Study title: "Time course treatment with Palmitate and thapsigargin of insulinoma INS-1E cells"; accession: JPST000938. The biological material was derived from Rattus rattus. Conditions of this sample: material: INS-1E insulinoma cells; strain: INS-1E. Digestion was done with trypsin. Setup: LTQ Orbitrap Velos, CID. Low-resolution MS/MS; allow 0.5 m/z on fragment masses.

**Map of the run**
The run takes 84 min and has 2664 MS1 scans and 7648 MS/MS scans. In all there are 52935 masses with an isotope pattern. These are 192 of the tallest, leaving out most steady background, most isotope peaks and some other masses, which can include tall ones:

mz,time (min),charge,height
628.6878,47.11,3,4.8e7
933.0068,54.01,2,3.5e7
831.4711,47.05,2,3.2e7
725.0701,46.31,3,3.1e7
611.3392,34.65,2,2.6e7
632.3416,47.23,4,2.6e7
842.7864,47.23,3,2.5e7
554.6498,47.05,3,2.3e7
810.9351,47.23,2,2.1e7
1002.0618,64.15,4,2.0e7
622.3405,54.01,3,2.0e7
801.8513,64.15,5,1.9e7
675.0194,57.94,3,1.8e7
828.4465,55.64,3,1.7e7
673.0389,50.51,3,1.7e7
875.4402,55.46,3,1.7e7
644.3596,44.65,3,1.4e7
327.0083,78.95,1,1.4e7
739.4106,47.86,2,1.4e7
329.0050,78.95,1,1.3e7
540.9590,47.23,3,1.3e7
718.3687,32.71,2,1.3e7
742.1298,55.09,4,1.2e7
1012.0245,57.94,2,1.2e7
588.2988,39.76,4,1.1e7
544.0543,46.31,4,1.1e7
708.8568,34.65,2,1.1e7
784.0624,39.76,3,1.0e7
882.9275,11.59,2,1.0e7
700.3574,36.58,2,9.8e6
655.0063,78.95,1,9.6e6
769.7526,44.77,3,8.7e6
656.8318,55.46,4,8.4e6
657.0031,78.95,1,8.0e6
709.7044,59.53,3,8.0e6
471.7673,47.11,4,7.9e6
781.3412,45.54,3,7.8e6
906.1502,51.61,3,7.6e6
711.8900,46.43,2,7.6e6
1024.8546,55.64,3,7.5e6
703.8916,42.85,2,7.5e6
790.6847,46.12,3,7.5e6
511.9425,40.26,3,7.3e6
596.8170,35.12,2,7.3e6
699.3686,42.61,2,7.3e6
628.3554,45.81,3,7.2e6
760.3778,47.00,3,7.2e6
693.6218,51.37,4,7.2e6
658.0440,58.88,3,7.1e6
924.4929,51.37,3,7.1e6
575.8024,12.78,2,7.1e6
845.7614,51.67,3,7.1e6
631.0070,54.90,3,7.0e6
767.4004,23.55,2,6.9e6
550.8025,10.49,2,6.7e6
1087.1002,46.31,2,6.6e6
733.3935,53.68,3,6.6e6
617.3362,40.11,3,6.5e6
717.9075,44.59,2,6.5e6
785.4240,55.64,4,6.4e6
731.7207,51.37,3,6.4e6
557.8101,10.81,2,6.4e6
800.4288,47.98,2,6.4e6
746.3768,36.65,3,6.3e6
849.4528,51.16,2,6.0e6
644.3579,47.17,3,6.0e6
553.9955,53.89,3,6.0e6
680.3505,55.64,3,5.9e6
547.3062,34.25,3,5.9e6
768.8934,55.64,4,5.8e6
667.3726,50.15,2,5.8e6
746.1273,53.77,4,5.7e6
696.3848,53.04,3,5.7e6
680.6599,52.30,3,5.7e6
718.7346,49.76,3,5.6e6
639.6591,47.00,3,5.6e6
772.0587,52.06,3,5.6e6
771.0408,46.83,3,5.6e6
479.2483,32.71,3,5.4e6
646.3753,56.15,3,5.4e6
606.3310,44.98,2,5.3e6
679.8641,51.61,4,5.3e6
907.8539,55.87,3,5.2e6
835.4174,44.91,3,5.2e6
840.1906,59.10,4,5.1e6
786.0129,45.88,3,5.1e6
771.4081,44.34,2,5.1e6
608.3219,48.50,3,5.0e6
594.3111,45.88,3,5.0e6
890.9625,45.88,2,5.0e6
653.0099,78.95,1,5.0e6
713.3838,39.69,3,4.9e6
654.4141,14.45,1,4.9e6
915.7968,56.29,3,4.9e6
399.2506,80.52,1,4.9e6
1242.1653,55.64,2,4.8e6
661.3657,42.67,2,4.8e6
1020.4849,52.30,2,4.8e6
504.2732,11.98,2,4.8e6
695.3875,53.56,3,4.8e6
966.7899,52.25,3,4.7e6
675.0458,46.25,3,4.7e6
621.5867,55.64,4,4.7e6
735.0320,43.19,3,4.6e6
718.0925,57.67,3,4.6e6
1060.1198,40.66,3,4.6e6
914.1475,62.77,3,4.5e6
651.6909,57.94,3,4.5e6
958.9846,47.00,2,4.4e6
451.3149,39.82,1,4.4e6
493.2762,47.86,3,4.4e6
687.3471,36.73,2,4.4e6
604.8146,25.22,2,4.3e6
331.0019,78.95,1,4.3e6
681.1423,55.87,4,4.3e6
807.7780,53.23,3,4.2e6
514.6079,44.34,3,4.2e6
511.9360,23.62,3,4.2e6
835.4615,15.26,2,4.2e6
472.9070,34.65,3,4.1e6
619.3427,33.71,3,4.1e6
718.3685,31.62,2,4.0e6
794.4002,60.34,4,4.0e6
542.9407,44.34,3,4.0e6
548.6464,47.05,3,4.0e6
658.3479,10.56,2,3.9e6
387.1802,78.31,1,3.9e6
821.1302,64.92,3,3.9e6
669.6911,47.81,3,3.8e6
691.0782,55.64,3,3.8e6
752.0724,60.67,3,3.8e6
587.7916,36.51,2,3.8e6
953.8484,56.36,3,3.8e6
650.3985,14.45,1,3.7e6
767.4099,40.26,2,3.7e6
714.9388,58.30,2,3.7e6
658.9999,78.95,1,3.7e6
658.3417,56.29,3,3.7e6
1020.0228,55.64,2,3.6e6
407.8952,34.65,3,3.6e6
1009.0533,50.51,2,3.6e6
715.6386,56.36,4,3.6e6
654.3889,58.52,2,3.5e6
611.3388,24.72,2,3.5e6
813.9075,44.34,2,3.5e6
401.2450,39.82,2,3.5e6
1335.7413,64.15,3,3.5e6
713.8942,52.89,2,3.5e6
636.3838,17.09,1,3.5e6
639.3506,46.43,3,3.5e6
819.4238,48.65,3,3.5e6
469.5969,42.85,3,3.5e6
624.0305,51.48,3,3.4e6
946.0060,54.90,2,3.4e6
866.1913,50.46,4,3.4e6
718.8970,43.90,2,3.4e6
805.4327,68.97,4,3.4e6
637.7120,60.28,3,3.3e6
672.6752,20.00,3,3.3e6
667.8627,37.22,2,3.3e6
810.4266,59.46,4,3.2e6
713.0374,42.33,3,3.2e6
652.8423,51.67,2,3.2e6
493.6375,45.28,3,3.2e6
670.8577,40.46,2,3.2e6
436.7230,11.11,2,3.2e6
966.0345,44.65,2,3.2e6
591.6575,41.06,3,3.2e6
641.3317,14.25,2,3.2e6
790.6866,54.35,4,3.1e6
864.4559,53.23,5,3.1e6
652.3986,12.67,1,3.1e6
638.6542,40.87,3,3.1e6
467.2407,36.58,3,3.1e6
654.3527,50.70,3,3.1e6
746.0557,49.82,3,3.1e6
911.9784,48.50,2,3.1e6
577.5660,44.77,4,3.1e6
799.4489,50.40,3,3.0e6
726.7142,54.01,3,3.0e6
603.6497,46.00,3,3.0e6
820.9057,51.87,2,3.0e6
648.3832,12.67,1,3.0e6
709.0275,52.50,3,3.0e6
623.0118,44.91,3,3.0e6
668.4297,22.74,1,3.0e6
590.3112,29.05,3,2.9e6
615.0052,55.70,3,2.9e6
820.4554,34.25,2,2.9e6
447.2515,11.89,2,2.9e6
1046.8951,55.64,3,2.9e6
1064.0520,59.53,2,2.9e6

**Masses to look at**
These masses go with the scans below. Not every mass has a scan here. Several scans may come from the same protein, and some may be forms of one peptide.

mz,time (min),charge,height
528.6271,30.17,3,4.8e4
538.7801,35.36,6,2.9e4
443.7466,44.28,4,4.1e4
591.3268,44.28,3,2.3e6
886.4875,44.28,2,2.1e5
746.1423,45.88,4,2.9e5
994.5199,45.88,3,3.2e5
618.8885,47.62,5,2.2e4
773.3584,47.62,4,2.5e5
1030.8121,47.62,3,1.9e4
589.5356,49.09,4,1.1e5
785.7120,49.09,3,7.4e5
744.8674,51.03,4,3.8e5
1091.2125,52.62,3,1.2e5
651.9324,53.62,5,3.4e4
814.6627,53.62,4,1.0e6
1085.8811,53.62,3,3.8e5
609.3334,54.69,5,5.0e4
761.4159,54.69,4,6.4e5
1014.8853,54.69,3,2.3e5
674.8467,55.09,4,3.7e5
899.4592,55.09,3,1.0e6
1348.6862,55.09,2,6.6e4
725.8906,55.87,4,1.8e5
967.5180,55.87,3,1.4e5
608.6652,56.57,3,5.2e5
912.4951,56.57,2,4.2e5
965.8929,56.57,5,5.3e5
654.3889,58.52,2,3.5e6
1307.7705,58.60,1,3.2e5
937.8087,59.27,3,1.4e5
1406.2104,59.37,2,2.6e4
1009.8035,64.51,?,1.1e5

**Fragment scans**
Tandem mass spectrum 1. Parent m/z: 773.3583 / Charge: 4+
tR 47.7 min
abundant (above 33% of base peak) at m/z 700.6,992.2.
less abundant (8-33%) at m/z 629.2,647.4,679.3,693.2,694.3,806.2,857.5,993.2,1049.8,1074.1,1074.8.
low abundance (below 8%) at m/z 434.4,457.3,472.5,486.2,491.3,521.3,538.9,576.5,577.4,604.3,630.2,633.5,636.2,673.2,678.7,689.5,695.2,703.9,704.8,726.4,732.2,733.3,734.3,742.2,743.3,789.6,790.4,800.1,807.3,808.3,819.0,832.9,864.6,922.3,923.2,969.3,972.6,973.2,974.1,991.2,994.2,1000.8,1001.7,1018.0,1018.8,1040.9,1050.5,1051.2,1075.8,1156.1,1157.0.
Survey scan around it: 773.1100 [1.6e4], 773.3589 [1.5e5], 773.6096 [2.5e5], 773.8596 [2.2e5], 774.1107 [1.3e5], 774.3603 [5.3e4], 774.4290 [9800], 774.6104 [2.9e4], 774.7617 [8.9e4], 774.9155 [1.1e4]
Fragment annotation:
| m/z | ion |
|---|---|
| 521.3 | y4 |
| 636.2 | y5 |
| 693.2 | y6 |
| 806.2 | y7 |
| 922.3 | y15²⁺ |
| 1049.8 | y18²⁺ |
| 491.3 | b2 |
| 604.3 | b3 |
| 733.3 | b4 |
| 1000.8 | b16²⁺ |
| 1074.8 | b17²⁺ |
| 857.5 | b21³⁺ |
| 700.6 | y18³⁺ or y11²⁺ |
| 992.2 | b7 or b16-H2O²⁺ |
| 734.3 | b4+i |
Putative peptide: [iTRAQ8plex]-EGIESGDPGTDDGRFYFHLGDAM[Oxidation]QR
Posterior probability: 99%
Protein: Aspartate-beta-hydroxylase (Asph, A0ABK0M848, Rattus norvegicus)

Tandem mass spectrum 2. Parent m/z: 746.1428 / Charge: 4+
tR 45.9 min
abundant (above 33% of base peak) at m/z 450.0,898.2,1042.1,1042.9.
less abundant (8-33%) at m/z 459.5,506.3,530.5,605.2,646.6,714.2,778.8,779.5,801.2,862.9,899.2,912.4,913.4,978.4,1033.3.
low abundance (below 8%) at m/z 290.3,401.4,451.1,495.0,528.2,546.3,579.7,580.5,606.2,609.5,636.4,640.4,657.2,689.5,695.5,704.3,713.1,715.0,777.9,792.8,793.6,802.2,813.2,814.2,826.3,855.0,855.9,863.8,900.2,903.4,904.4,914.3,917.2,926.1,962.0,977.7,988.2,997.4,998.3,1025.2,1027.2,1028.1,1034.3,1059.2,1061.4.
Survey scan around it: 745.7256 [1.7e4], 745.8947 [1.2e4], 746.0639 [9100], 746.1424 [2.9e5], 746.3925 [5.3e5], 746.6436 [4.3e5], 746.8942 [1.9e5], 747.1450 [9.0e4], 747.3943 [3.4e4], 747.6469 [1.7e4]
Fragment annotation:
| m/z | ion |
|---|---|
| 506.3 | y4 |
| 605.2 | y5 |
| 801.2 | y7 |
| 898.2 | y8 |
| 450.0 | y8²⁺ |
| 855.9 | y15²⁺ |
| 912.4 | y16²⁺ |
| 962.0 | y17²⁺ |
| 997.4 | y18²⁺ |
| 546.3 | b2 |
| 917.2 | b6 |
| 530.5 | b8²⁺ |
| 778.8 | b12²⁺ |
| 862.9 | b14²⁺ |
| 913.4 | b15²⁺ |
| 978.4 | b16²⁺ |
| 1042.9 | b17²⁺ |
| 528.2 | b2-H2O |
| 714.2 | b4-H2O or b11²⁺ |
| 1033.3 | y19²⁺ or b17-H2O²⁺ |
| 606.2 | y5+i |
| 802.2 | y7+i |
| 899.2 | y8+i |
Putative peptide: [iTRAQ8plex]-LQADQGAAVLREPATEEPPVVSEDR
Posterior probability: 99%
Protein: Phosphatidylinositol 4-kinase type 2-beta (Pi4k2b, Q5XIL2, Rattus norvegicus)

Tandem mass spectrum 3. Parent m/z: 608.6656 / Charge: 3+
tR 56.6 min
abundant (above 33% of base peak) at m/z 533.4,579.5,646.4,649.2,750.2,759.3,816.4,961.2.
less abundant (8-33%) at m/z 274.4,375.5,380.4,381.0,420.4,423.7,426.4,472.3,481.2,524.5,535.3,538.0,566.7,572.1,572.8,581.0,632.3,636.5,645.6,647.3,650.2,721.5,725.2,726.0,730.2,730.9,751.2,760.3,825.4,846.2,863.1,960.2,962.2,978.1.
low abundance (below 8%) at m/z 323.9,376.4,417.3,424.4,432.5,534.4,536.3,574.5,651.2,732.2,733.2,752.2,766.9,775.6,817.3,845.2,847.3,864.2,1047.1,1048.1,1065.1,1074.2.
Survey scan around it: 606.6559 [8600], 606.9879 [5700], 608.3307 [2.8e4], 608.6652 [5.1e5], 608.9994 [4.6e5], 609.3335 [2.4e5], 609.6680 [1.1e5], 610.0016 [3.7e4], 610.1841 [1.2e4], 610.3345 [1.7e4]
Fragment annotation:
| m/z | ion |
|---|---|
| 535.3 | y4 |
| 649.2 | y5 |
| 750.2 | y6 |
| 375.5 | y6²⁺ |
| 863.1 | y7 |
| 759.3 | b4 |
| 538.0 | b7²⁺ |
| 645.6 | b9²⁺ |
| 725.2 | b10²⁺ |
| 825.4 | b12²⁺ |
| 732.2 | y6-H2O |
| 733.2 | y6-NH3 |
| 472.3 | b6-H2O²⁺ |
| 579.5 | b8-H2O²⁺ |
| 636.5 | b9-H2O²⁺ |
| 766.9 | b11-H2O²⁺ |
| 816.4 | b12-H2O²⁺ |
| 533.4 | y9²⁺ or b2 |
| 646.4 | b3 or y11²⁺ |
| 846.2 | b5 or y7-NH3 |
| 536.3 | y4+i |
| 650.2 | y5+i |
| 751.2 | y6+i |
| 760.3 | b4+i |
| 864.2 | y7+i |
Putative peptide: [iTRAQ8plex]-DILLSDLTNC[Carbamidomethyl]TVR
Posterior probability: 99%
Protein: Tubulin-specific chaperone C (Tbcc, M0R7S2, Rattus norvegicus)

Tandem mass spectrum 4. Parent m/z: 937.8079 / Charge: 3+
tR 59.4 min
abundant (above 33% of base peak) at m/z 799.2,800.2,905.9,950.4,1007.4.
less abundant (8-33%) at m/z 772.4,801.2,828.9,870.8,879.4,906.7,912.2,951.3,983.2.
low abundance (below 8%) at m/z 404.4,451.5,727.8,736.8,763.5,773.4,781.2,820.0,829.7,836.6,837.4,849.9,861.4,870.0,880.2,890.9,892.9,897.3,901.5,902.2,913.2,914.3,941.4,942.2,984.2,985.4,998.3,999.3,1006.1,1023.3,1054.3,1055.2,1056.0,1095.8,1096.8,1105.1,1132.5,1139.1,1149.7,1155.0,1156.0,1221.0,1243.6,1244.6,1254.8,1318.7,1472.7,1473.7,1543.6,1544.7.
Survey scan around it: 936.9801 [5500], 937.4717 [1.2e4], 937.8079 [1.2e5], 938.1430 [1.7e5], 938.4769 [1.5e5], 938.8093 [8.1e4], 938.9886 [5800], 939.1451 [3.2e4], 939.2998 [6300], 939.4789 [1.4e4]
Fragment annotation:
| m/z | ion |
|---|---|
| 799.2 | y7 |
| 912.2 | y8 |
| 983.2 | y9 |
| 1054.3 | y10 |
| 404.4 | b1 |
| 1243.6 | b8 |
| 772.4 | b11²⁺ |
| 828.9 | b12²⁺ |
| 879.4 | b13²⁺ |
| 950.4 | b15²⁺ |
| 1007.4 | b16²⁺ |
| 905.9 | b14-H2O²⁺ |
| 941.4 | b15-H2O²⁺ |
| 870.8 | b13-H2O²⁺ or b13-NH3²⁺ |
| 800.2 | y7+i |
| 913.2 | y8+i |
| 1055.2 | y10+i |
| 1244.6 | b8+i |
Putative peptide: [iTRAQ8plex]-VSC[Carbamidomethyl]SDNEFTQALTAAIPPESLTR
Posterior probability: 90%
Protein: MICOS complex subunit Mic60 (Immt, Q3KR86, Rattus norvegicus)

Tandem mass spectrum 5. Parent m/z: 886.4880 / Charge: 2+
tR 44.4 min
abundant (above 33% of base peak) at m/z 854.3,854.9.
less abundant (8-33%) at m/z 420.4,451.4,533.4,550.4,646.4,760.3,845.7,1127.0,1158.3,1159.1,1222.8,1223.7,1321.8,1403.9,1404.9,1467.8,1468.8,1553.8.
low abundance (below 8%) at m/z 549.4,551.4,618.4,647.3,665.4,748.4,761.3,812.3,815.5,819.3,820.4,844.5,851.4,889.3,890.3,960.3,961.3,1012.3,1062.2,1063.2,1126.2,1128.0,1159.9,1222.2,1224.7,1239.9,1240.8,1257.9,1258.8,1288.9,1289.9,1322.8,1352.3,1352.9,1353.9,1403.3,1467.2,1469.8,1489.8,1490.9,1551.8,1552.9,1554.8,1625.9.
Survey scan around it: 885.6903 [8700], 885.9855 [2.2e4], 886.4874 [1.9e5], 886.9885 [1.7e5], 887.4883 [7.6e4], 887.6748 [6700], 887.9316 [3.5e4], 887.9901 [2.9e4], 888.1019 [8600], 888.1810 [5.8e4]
Fragment annotation:
| m/z | ion |
|---|---|
| 451.4 | y1 |
| 550.4 | y2 |
| 665.4 | y3 |
| 812.3 | y4 |
| 1239.9 | y8 |
| 1352.9 | y9 |
| 420.4 | b1 |
| 533.4 | b2 |
| 646.4 | b3 |
| 760.3 | b4 |
| 1321.8 | b9 |
| 618.4 | a3 |
| 1222.8 | b8 or y8-NH3 |
| 551.4 | y2+i |
| 647.3 | b3+i |
| 761.3 | b4+i |
| 1240.8 | y8+i |
| 1322.8 | b9+i |
| 1353.9 | y9+i |
Putative peptide: [iTRAQ8plex]-DLINEAM[Oxidation]DVK[iTRAQ8plex]
Posterior probability: 99%
Protein: non-specific serine/threonine protein kinase (Stk4, A0A8I5Y708, Rattus norvegicus)

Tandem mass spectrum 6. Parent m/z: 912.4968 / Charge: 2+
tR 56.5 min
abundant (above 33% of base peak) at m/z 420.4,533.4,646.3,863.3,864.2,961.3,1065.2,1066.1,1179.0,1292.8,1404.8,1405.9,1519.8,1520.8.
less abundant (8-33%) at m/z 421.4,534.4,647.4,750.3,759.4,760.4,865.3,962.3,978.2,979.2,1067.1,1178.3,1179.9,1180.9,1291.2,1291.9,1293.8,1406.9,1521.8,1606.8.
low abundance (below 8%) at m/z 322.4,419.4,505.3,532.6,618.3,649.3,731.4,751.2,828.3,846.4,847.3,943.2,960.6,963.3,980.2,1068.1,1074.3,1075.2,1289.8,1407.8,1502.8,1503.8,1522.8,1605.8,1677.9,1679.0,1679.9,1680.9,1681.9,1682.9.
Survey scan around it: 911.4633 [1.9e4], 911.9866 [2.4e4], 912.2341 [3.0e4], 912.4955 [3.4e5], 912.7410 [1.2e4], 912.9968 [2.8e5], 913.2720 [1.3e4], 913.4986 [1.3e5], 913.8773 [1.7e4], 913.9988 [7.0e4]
Same neutral mass as scan 3, in a different charge state and at about the same time. Recurring here: that scan's b4, y5, y6 and y7.
Fragment annotation:
| m/z | ion |
|---|---|
| 649.3 | y5 |
| 750.3 | y6 |
| 863.3 | y7 |
| 978.2 | y8 |
| 1065.2 | y9 |
| 1178.3 | y10 |
| 1404.8 | y12 |
| 420.4 | b1 |
| 646.3 | b3 |
| 759.4 | b4 |
| 961.3 | b6 |
| 1289.8 | b9 |
| 828.3 | b5-H2O |
| 505.3 | a2 |
| 618.3 | a3 |
| 731.4 | a4 |
| 533.4 | b2 or y9²⁺ |
| 421.4 | b1+i |
| 647.4 | b3+i |
| 751.2 | y6+i |
| 760.4 | b4+i |
| 864.2 | y7+i |
| 962.3 | b6+i |
| 979.2 | y8+i |
Putative peptide: [iTRAQ8plex]-DILLSDLTNC[Carbamidomethyl]TVR
Posterior probability: 99%
Protein: Tubulin-specific chaperone C (Tbcc, M0R7S2, Rattus norvegicus)

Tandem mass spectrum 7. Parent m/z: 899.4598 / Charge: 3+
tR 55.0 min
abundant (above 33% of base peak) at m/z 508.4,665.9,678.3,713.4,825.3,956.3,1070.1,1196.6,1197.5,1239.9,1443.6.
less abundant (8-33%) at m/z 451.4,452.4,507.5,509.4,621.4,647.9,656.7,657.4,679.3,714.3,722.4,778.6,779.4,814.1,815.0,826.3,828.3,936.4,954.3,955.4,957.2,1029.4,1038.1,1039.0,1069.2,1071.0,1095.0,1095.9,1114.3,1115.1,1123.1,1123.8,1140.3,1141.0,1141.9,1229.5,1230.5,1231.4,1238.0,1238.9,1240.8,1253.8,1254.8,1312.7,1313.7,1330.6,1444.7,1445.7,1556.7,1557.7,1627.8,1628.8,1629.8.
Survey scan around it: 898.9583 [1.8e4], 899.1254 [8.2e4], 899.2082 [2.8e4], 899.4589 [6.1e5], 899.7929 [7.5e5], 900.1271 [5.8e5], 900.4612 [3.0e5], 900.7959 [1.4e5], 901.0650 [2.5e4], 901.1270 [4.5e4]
Fragment annotation:
| m/z | ion |
|---|---|
| 451.4 | y1 |
| 508.4 | y2 |
| 621.4 | y3 |
| 678.3 | y4 |
| 825.3 | y5 |
| 954.3 | y6 |
| 1069.2 | y7 |
| 1140.3 | y8 |
| 1123.1 | y18²⁺ |
| 828.3 | b4 |
| 956.3 | b5 |
| 1229.5 | b8 |
| 1330.6 | b9 |
| 665.9 | b9²⁺ |
| 1443.6 | b10 |
| 722.4 | b10²⁺ |
| 1556.7 | b11 |
| 1627.8 | b12 |
| 1095.0 | b17²⁺ |
| 656.7 | b9-H2O²⁺ |
| 713.4 | b10-H2O²⁺ |
| 1029.4 | b16-H2O²⁺ |
| 936.4 | b14²⁺ or y6-H2O |
| 509.4 | y2+i |
| 679.3 | y4+i |
| 826.3 | y5+i |
| 957.2 | b5+i |
| 1444.7 | b10+i |
| 1557.7 | b11+i |
| 1628.8 | b12+i |
Putative peptide: [iTRAQ8plex]-FSW[Dioxidation]AQGTDTILADEM[Oxidation]GLGK[iTRAQ8plex]
Posterior probability: 85%
Alternatives: another sequence or form [15%]
Protein: Chromodomain-helicase-DNA-binding protein 4 (Chd4, E9PU01, Rattus norvegicus)

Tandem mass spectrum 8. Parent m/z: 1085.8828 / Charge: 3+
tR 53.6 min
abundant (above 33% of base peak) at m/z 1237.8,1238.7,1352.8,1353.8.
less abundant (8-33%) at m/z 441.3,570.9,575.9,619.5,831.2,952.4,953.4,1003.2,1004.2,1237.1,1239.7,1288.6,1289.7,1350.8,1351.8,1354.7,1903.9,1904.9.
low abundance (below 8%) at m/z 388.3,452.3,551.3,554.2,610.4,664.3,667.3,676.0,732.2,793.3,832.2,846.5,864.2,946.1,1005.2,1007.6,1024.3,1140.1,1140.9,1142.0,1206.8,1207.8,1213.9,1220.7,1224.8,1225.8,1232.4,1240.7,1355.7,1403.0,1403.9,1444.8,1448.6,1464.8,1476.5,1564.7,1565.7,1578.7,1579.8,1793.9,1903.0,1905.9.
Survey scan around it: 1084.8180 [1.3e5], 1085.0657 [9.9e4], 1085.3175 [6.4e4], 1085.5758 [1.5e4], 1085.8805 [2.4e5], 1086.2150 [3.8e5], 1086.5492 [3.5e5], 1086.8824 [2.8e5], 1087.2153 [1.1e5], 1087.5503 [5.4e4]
Fragment annotation:
| m/z | ion |
|---|---|
| 831.2 | y7 |
| 570.9 | y10²⁺ |
| 1237.8 | y11 |
| 619.5 | y11²⁺ |
| 1350.8 | y12 |
| 676.0 | y12²⁺ |
| 1578.7 | y14 |
| 1903.9 | y17 |
| 952.4 | y17²⁺ |
| 1232.4 | y22²⁺ |
| 1403.0 | y25²⁺ |
| 452.3 | b1 |
| 551.3 | b2 |
| 664.3 | b3 |
| 793.3 | b4 |
| 1224.8 | b8 |
| 1352.8 | b9 |
| 1564.7 | b11 |
| 1448.6 | b23²⁺ |
| 832.2 | y7+i |
| 1225.8 | b8+i |
| 1238.7 | y11+i |
| 1353.8 | b9+i |
| 1565.7 | b11+i |
| 1579.8 | y14+i |
| 1904.9 | y17+i |
Putative peptide: [iTRAQ8plex]-M[Oxidation]VIEAC[Carbamidomethyl]SLQPDIDILPHGDQTQIGER
Posterior probability: 99%
Protein: ATP-binding cassette sub-family C member 8 (Abcc8, Q09429, Rattus norvegicus)

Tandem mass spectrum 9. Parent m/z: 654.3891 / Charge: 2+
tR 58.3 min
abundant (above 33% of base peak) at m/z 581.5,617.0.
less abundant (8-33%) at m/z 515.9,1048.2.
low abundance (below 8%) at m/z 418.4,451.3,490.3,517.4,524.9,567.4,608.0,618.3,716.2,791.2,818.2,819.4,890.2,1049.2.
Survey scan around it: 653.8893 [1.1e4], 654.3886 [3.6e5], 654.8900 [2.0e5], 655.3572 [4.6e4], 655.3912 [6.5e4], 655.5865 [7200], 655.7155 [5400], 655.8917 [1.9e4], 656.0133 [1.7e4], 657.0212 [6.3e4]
Fragment annotation:
| m/z | ion |
|---|---|
| 517.4 | b2 |
| 618.3 | b3 |
| 818.2 | b5 |
| 1048.2 | b7 |
| 819.4 | b5+i |
| 1049.2 | b7+i |
Putative peptide: [iTRAQ8plex]-LVTTVTEIAG
Posterior probability: 90%
Protein: Adenylyl cyclase-associated protein 1 (Cap1, Q08163, Rattus norvegicus)

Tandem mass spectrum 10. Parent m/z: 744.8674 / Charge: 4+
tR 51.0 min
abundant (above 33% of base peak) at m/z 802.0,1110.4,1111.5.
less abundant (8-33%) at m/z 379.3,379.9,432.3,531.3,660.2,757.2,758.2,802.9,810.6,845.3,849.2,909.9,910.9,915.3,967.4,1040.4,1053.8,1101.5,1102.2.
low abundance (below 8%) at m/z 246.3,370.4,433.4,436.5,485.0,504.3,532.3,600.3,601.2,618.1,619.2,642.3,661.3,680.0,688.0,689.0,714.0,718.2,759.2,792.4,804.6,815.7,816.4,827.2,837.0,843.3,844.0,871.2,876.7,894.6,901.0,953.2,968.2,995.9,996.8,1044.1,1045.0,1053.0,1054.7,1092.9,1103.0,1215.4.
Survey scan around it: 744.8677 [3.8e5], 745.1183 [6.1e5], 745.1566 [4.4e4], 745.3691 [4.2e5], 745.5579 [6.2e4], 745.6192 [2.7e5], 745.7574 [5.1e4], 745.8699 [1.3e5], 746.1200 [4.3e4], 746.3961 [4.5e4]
Fragment annotation:
| m/z | ion |
|---|---|
| 246.3 | y2 |
| 432.3 | y4 |
| 531.3 | y5 |
| 660.2 | y6 |
| 757.2 | y7 |
| 379.3 | y7²⁺ |
| 1040.4 | y20²⁺ |
| 802.0 | b12²⁺ |
| 845.3 | b13²⁺ |
| 909.9 | b14²⁺ |
| 967.4 | b15²⁺ |
| 1053.8 | b17²⁺ |
| 1110.4 | b18²⁺ |
| 642.3 | y6-H2O |
| 1101.5 | b18-H2O²⁺ |
| 433.4 | y4+i |
| 532.3 | y5+i |
| 661.3 | y6+i |
| 758.2 | y7+i |
Putative peptide: [iTRAQ8plex]-EVSYNALASHIISEDGDNPEVGEAR
Posterior probability: 99%
Protein: PAX-interacting protein 1 (Paxip1, A0ABK0M0L4, Rattus norvegicus)

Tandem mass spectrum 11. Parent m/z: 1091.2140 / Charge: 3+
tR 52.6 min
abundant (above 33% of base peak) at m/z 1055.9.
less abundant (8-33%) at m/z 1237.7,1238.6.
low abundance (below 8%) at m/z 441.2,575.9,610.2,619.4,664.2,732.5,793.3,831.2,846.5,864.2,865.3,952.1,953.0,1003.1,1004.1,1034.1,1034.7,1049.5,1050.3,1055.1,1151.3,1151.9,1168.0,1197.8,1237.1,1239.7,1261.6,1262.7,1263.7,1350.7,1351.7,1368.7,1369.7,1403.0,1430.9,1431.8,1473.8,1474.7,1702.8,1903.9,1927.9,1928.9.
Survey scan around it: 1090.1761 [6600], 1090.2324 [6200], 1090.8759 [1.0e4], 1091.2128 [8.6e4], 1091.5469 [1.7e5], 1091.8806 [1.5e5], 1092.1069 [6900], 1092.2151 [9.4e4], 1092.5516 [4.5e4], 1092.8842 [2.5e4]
Fragment annotation:
| m/z | ion |
|---|---|
| 1237.7 | y11 |
| 619.4 | y11²⁺ |
| 732.5 | y13²⁺ |
| 846.5 | y15²⁺ |
| 1238.6 | y11+i |
Putative peptide: [iTRAQ8plex]-M[Dioxidation]VIEAC[Carbamidomethyl]SLQPDIDILPHGDQTQIGER
Posterior probability: 35%
Alternatives: another sequence or form [65%]
Protein: ATP-binding cassette sub-family C member 8 (Abcc8, Q09429, Rattus norvegicus), if the peptide is right

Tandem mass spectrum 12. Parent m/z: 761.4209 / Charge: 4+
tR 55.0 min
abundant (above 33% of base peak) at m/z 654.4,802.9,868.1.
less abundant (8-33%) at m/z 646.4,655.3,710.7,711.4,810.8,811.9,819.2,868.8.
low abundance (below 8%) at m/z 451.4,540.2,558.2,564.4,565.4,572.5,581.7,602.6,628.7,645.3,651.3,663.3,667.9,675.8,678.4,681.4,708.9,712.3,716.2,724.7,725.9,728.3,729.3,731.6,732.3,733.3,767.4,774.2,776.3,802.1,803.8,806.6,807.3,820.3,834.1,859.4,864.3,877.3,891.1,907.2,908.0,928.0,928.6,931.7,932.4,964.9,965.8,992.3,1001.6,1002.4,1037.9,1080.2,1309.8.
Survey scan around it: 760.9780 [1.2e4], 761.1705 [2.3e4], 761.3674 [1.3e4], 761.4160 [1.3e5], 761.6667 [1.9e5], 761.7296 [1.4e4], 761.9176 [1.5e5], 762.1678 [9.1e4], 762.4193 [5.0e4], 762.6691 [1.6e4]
Fragment annotation:
| m/z | ion |
|---|---|
| 451.4 | y1 |
| 654.4 | y8²⁺ |
| 710.7 | y9²⁺ |
| 810.8 | y11²⁺ |
| 1309.8 | b9 |
| 868.8 | b13²⁺ |
| 802.1 | y11-H2O²⁺ |
| 645.3 | b3-H2O |
| 646.4 | b3-NH3 |
| 802.9 | b12-H2O²⁺ |
Putative peptide: [iTRAQ8plex]-TEQLTDSTEISLLPPDIDRYK[iTRAQ8plex]
Posterior probability: 90%
Protein: Glycerol-3-phosphate dehydrogenase, mitochondrial (Gpd2, P35571, Rattus norvegicus)

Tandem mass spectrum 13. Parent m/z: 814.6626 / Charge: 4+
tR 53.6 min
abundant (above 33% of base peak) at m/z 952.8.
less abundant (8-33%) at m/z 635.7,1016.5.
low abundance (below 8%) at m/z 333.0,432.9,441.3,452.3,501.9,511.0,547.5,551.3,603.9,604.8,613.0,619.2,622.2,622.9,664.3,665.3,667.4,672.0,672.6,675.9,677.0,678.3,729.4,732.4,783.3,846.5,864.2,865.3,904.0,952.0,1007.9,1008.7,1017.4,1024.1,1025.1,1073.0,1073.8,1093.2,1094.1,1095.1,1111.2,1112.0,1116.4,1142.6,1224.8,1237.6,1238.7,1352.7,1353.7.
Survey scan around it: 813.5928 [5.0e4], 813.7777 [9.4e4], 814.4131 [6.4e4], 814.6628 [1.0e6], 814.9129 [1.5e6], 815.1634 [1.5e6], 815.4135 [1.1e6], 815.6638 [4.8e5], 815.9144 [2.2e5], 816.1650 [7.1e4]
Same neutral mass as scan 8, in a different charge state and at about the same time. Shared peaks include that scan's b2, b3, b9, y11 and y17²⁺.
Fragment annotation:
| m/z | ion |
|---|---|
| 1237.6 | y11 |
| 952.8 | y17²⁺ |
| 635.7 | y17³⁺ |
| 1016.5 | y18²⁺ |
| 551.3 | b2 |
| 664.3 | b3 |
| 864.2 | b5 |
| 432.9 | b5²⁺ |
| 1352.7 | b9 |
| 677.0 | b9²⁺ |
| 665.3 | b3+i |
| 865.3 | b5+i |
| 1238.7 | y11+i |
| 1353.7 | b9+i |
Putative peptide: [iTRAQ8plex]-M[Oxidation]VIEAC[Carbamidomethyl]SLQPDIDILPHGDQTQIGER
Posterior probability: 99%
Protein: ATP-binding cassette sub-family C member 8 (Abcc8, Q09429, Rattus norvegicus)

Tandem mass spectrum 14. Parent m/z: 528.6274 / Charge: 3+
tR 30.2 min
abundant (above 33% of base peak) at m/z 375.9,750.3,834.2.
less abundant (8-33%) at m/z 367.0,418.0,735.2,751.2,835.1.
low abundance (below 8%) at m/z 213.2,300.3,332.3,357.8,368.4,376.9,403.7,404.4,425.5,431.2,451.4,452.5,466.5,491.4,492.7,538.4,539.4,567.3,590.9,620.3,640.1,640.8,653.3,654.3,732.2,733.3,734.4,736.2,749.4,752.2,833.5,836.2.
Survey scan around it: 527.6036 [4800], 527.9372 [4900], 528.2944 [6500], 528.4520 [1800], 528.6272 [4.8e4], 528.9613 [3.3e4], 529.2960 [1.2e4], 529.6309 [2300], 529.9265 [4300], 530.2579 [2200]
Fragment annotation:
| m/z | ion |
|---|---|
| 451.4 | y1 |
| 538.4 | y2 |
| 653.3 | y3 |
| 750.3 | y4 |
| 375.9 | y4²⁺ |
| 425.5 | y5²⁺ |
| 735.2 | b4 |
| 368.4 | b4²⁺ |
| 834.2 | b5 |
| 418.0 | b5²⁺ |
| 466.5 | b6²⁺ |
| 567.3 | b8²⁺ |
| 367.0 | y4-H2O²⁺ or y4-NH3²⁺ |
| 452.5 | y1+i |
| 539.4 | y2+i |
| 654.3 | y3+i |
| 736.2 | b4+i |
| 751.2 | y4+i |
| 835.1 | b5+i |
Putative peptide: [iTRAQ8plex]-VSEDVPDSK[iTRAQ8plex]
Posterior probability: 99%
Protein: Integrator complex subunit 9 (Ints9, A0A8I6A9P4, Rattus norvegicus)

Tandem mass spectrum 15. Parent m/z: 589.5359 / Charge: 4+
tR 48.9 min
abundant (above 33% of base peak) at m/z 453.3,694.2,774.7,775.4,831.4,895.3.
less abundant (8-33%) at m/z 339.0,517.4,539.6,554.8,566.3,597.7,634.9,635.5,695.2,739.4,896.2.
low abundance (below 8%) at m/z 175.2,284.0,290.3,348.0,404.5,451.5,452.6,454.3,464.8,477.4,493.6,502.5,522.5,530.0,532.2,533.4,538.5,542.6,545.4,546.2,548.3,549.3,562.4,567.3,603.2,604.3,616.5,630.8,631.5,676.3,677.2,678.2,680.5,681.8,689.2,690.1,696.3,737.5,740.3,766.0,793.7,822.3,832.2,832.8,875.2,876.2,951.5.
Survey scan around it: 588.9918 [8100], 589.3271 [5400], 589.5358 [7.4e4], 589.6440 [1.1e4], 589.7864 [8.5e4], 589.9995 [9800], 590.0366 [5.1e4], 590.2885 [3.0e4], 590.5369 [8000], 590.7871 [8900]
Fragment annotation:
| m/z | ion |
|---|---|
| 175.2 | y1 |
| 290.3 | y2 |
| 453.3 | y3 |
| 566.3 | y4 |
| 694.2 | y5 |
| 554.8 | y9²⁺ |
| 635.5 | y15³⁺ |
| 681.8 | b8²⁺ |
| 739.4 | b9²⁺ |
| 774.7 | b10²⁺ |
| 831.4 | b11²⁺ |
| 895.3 | b12²⁺ |
| 549.3 | y4-NH3 |
| 454.3 | y3+i |
| 567.3 | y4+i |
| 695.2 | y5+i |
Putative peptide: [iTRAQ8plex]-FEAM[Oxidation]ERYDDAIQLYDR
Posterior probability: 99%
Protein: ER membrane protein complex subunit 2 (Emc2, B0BNG0, Rattus norvegicus)

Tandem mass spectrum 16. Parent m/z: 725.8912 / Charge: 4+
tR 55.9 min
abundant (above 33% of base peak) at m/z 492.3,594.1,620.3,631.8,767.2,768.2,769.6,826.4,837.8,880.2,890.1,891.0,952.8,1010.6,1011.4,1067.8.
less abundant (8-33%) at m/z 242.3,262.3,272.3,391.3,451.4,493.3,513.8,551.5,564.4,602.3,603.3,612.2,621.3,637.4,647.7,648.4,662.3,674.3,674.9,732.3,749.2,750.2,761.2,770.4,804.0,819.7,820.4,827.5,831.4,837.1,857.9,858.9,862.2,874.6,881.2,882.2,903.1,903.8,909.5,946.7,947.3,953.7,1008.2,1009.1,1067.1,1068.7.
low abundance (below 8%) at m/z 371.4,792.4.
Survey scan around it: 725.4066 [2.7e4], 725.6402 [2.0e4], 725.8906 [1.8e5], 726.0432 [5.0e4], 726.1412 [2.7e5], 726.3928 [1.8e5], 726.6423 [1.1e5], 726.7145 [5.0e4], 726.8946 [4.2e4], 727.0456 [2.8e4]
Fragment annotation:
| m/z | ion |
|---|---|
| 262.3 | y2 |
| 492.3 | y4 |
| 620.3 | y5 |
| 767.2 | y6 |
| 880.2 | y7 |
| 804.0 | y13²⁺ |
| 662.3 | b3 |
| 612.2 | b5²⁺ |
| 647.7 | b6²⁺ |
| 826.4 | b9²⁺ |
| 891.0 | b10²⁺ |
| 947.3 | b11²⁺ |
| 1011.4 | b12²⁺ |
| 1067.8 | b13²⁺ |
| 602.3 | y5-H2O |
| 749.2 | y6-H2O |
| 493.3 | y4+i |
| 621.3 | y5+i |
| 750.2 | y6-H2O+i |
| 768.2 | y6+i |
| 881.2 | y7+i |
Putative peptide: [iTRAQ8plex]-ELDEK[iTRAQ8plex]ADELQLQLFQTESR
Posterior probability: 99%
Protein: Caspase recruitment domain-containing protein 9 (Card9, Q9EPY0, Rattus norvegicus)

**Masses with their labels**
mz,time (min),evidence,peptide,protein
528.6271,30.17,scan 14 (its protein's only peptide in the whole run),[iTRAQ8plex]-VSEDVPDSK[iTRAQ8plex],Ints9 (rests on one peptide)
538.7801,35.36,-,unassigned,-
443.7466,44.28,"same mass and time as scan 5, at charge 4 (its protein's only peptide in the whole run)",[iTRAQ8plex]-DLINEAM[Oxidation]DVK[iTRAQ8plex],Stk4 (rests on one peptide)
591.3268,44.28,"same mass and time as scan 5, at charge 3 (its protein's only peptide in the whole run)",[iTRAQ8plex]-DLINEAM[Oxidation]DVK[iTRAQ8plex],Stk4 (rests on one peptide)
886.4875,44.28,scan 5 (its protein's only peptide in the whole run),[iTRAQ8plex]-DLINEAM[Oxidation]DVK[iTRAQ8plex],Stk4 (rests on one peptide)
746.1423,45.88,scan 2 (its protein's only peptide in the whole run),[iTRAQ8plex]-LQADQGAAVLREPATEEPPVVSEDR,Pi4k2b (rests on one peptide)
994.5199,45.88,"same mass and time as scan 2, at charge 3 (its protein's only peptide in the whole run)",[iTRAQ8plex]-LQADQGAAVLREPATEEPPVVSEDR,Pi4k2b (rests on one peptide)
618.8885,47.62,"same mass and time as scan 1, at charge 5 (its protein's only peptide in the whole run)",[iTRAQ8plex]-EGIESGDPGTDDGRFYFHLGDAM[Oxidation]QR,Asph (rests on one peptide)
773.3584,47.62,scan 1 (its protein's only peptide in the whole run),[iTRAQ8plex]-EGIESGDPGTDDGRFYFHLGDAM[Oxidation]QR,Asph (rests on one peptide)
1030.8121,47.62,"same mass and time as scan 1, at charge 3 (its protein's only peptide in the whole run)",[iTRAQ8plex]-EGIESGDPGTDDGRFYFHLGDAM[Oxidation]QR,Asph (rests on one peptide)
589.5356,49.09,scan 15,[iTRAQ8plex]-FEAM[Oxidation]ERYDDAIQLYDR,Emc2
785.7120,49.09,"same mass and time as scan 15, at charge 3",[iTRAQ8plex]-FEAM[Oxidation]ERYDDAIQLYDR,Emc2
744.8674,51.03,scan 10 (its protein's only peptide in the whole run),[iTRAQ8plex]-EVSYNALASHIISEDGDNPEVGEAR,Paxip1 (rests on one peptide)
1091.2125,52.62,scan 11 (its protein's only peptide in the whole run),[iTRAQ8plex]-M[Dioxidation]VIEAC[Carbamidomethyl]SLQPDIDILPHGDQTQIGER (only a guess),"Abcc8, if the peptide is right (rests on one peptide)"
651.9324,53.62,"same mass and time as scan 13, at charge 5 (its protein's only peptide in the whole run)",[iTRAQ8plex]-M[Oxidation]VIEAC[Carbamidomethyl]SLQPDIDILPHGDQTQIGER,Abcc8 (rests on one peptide)
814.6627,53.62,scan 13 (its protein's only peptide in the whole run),[iTRAQ8plex]-M[Oxidation]VIEAC[Carbamidomethyl]SLQPDIDILPHGDQTQIGER,Abcc8 (rests on one peptide)
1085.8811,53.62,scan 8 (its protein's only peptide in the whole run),[iTRAQ8plex]-M[Oxidation]VIEAC[Carbamidomethyl]SLQPDIDILPHGDQTQIGER,Abcc8 (rests on one peptide)
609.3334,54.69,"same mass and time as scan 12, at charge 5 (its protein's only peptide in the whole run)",[iTRAQ8plex]-TEQLTDSTEISLLPPDIDRYK[iTRAQ8plex],Gpd2 (rests on one peptide)
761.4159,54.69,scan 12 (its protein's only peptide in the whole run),[iTRAQ8plex]-TEQLTDSTEISLLPPDIDRYK[iTRAQ8plex],Gpd2 (rests on one peptide)
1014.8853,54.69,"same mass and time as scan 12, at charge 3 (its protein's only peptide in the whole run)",[iTRAQ8plex]-TEQLTDSTEISLLPPDIDRYK[iTRAQ8plex],Gpd2 (rests on one peptide)
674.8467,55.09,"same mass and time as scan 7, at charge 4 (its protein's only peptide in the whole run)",[iTRAQ8plex]-FSW[Dioxidation]AQGTDTILADEM[Oxidation]GLGK[iTRAQ8plex],Chd4 (rests on one peptide)
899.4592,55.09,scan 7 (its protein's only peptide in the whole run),[iTRAQ8plex]-FSW[Dioxidation]AQGTDTILADEM[Oxidation]GLGK[iTRAQ8plex],Chd4 (rests on one peptide)
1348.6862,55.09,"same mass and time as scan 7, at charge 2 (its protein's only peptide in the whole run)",[iTRAQ8plex]-FSW[Dioxidation]AQGTDTILADEM[Oxidation]GLGK[iTRAQ8plex],Chd4 (rests on one peptide)
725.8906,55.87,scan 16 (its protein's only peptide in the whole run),[iTRAQ8plex]-ELDEK[iTRAQ8plex]ADELQLQLFQTESR,Card9 (rests on one peptide)
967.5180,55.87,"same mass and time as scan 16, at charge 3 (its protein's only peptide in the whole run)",[iTRAQ8plex]-ELDEK[iTRAQ8plex]ADELQLQLFQTESR,Card9 (rests on one peptide)
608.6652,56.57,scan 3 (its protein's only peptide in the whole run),[iTRAQ8plex]-DILLSDLTNC[Carbamidomethyl]TVR,Tbcc (rests on one peptide)
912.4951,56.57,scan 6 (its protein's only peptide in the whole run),[iTRAQ8plex]-DILLSDLTNC[Carbamidomethyl]TVR,Tbcc (rests on one peptide)
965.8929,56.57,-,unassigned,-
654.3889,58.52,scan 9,[iTRAQ8plex]-LVTTVTEIAG,Cap1
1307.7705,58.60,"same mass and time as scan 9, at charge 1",[iTRAQ8plex]-LVTTVTEIAG,Cap1
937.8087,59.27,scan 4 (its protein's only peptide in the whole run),[iTRAQ8plex]-VSC[Carbamidomethyl]SDNEFTQALTAAIPPESLTR,Immt (rests on one peptide)
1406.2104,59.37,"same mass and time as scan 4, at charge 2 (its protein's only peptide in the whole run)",[iTRAQ8plex]-VSC[Carbamidomethyl]SDNEFTQALTAAIPPESLTR,Immt (rests on one peptide)
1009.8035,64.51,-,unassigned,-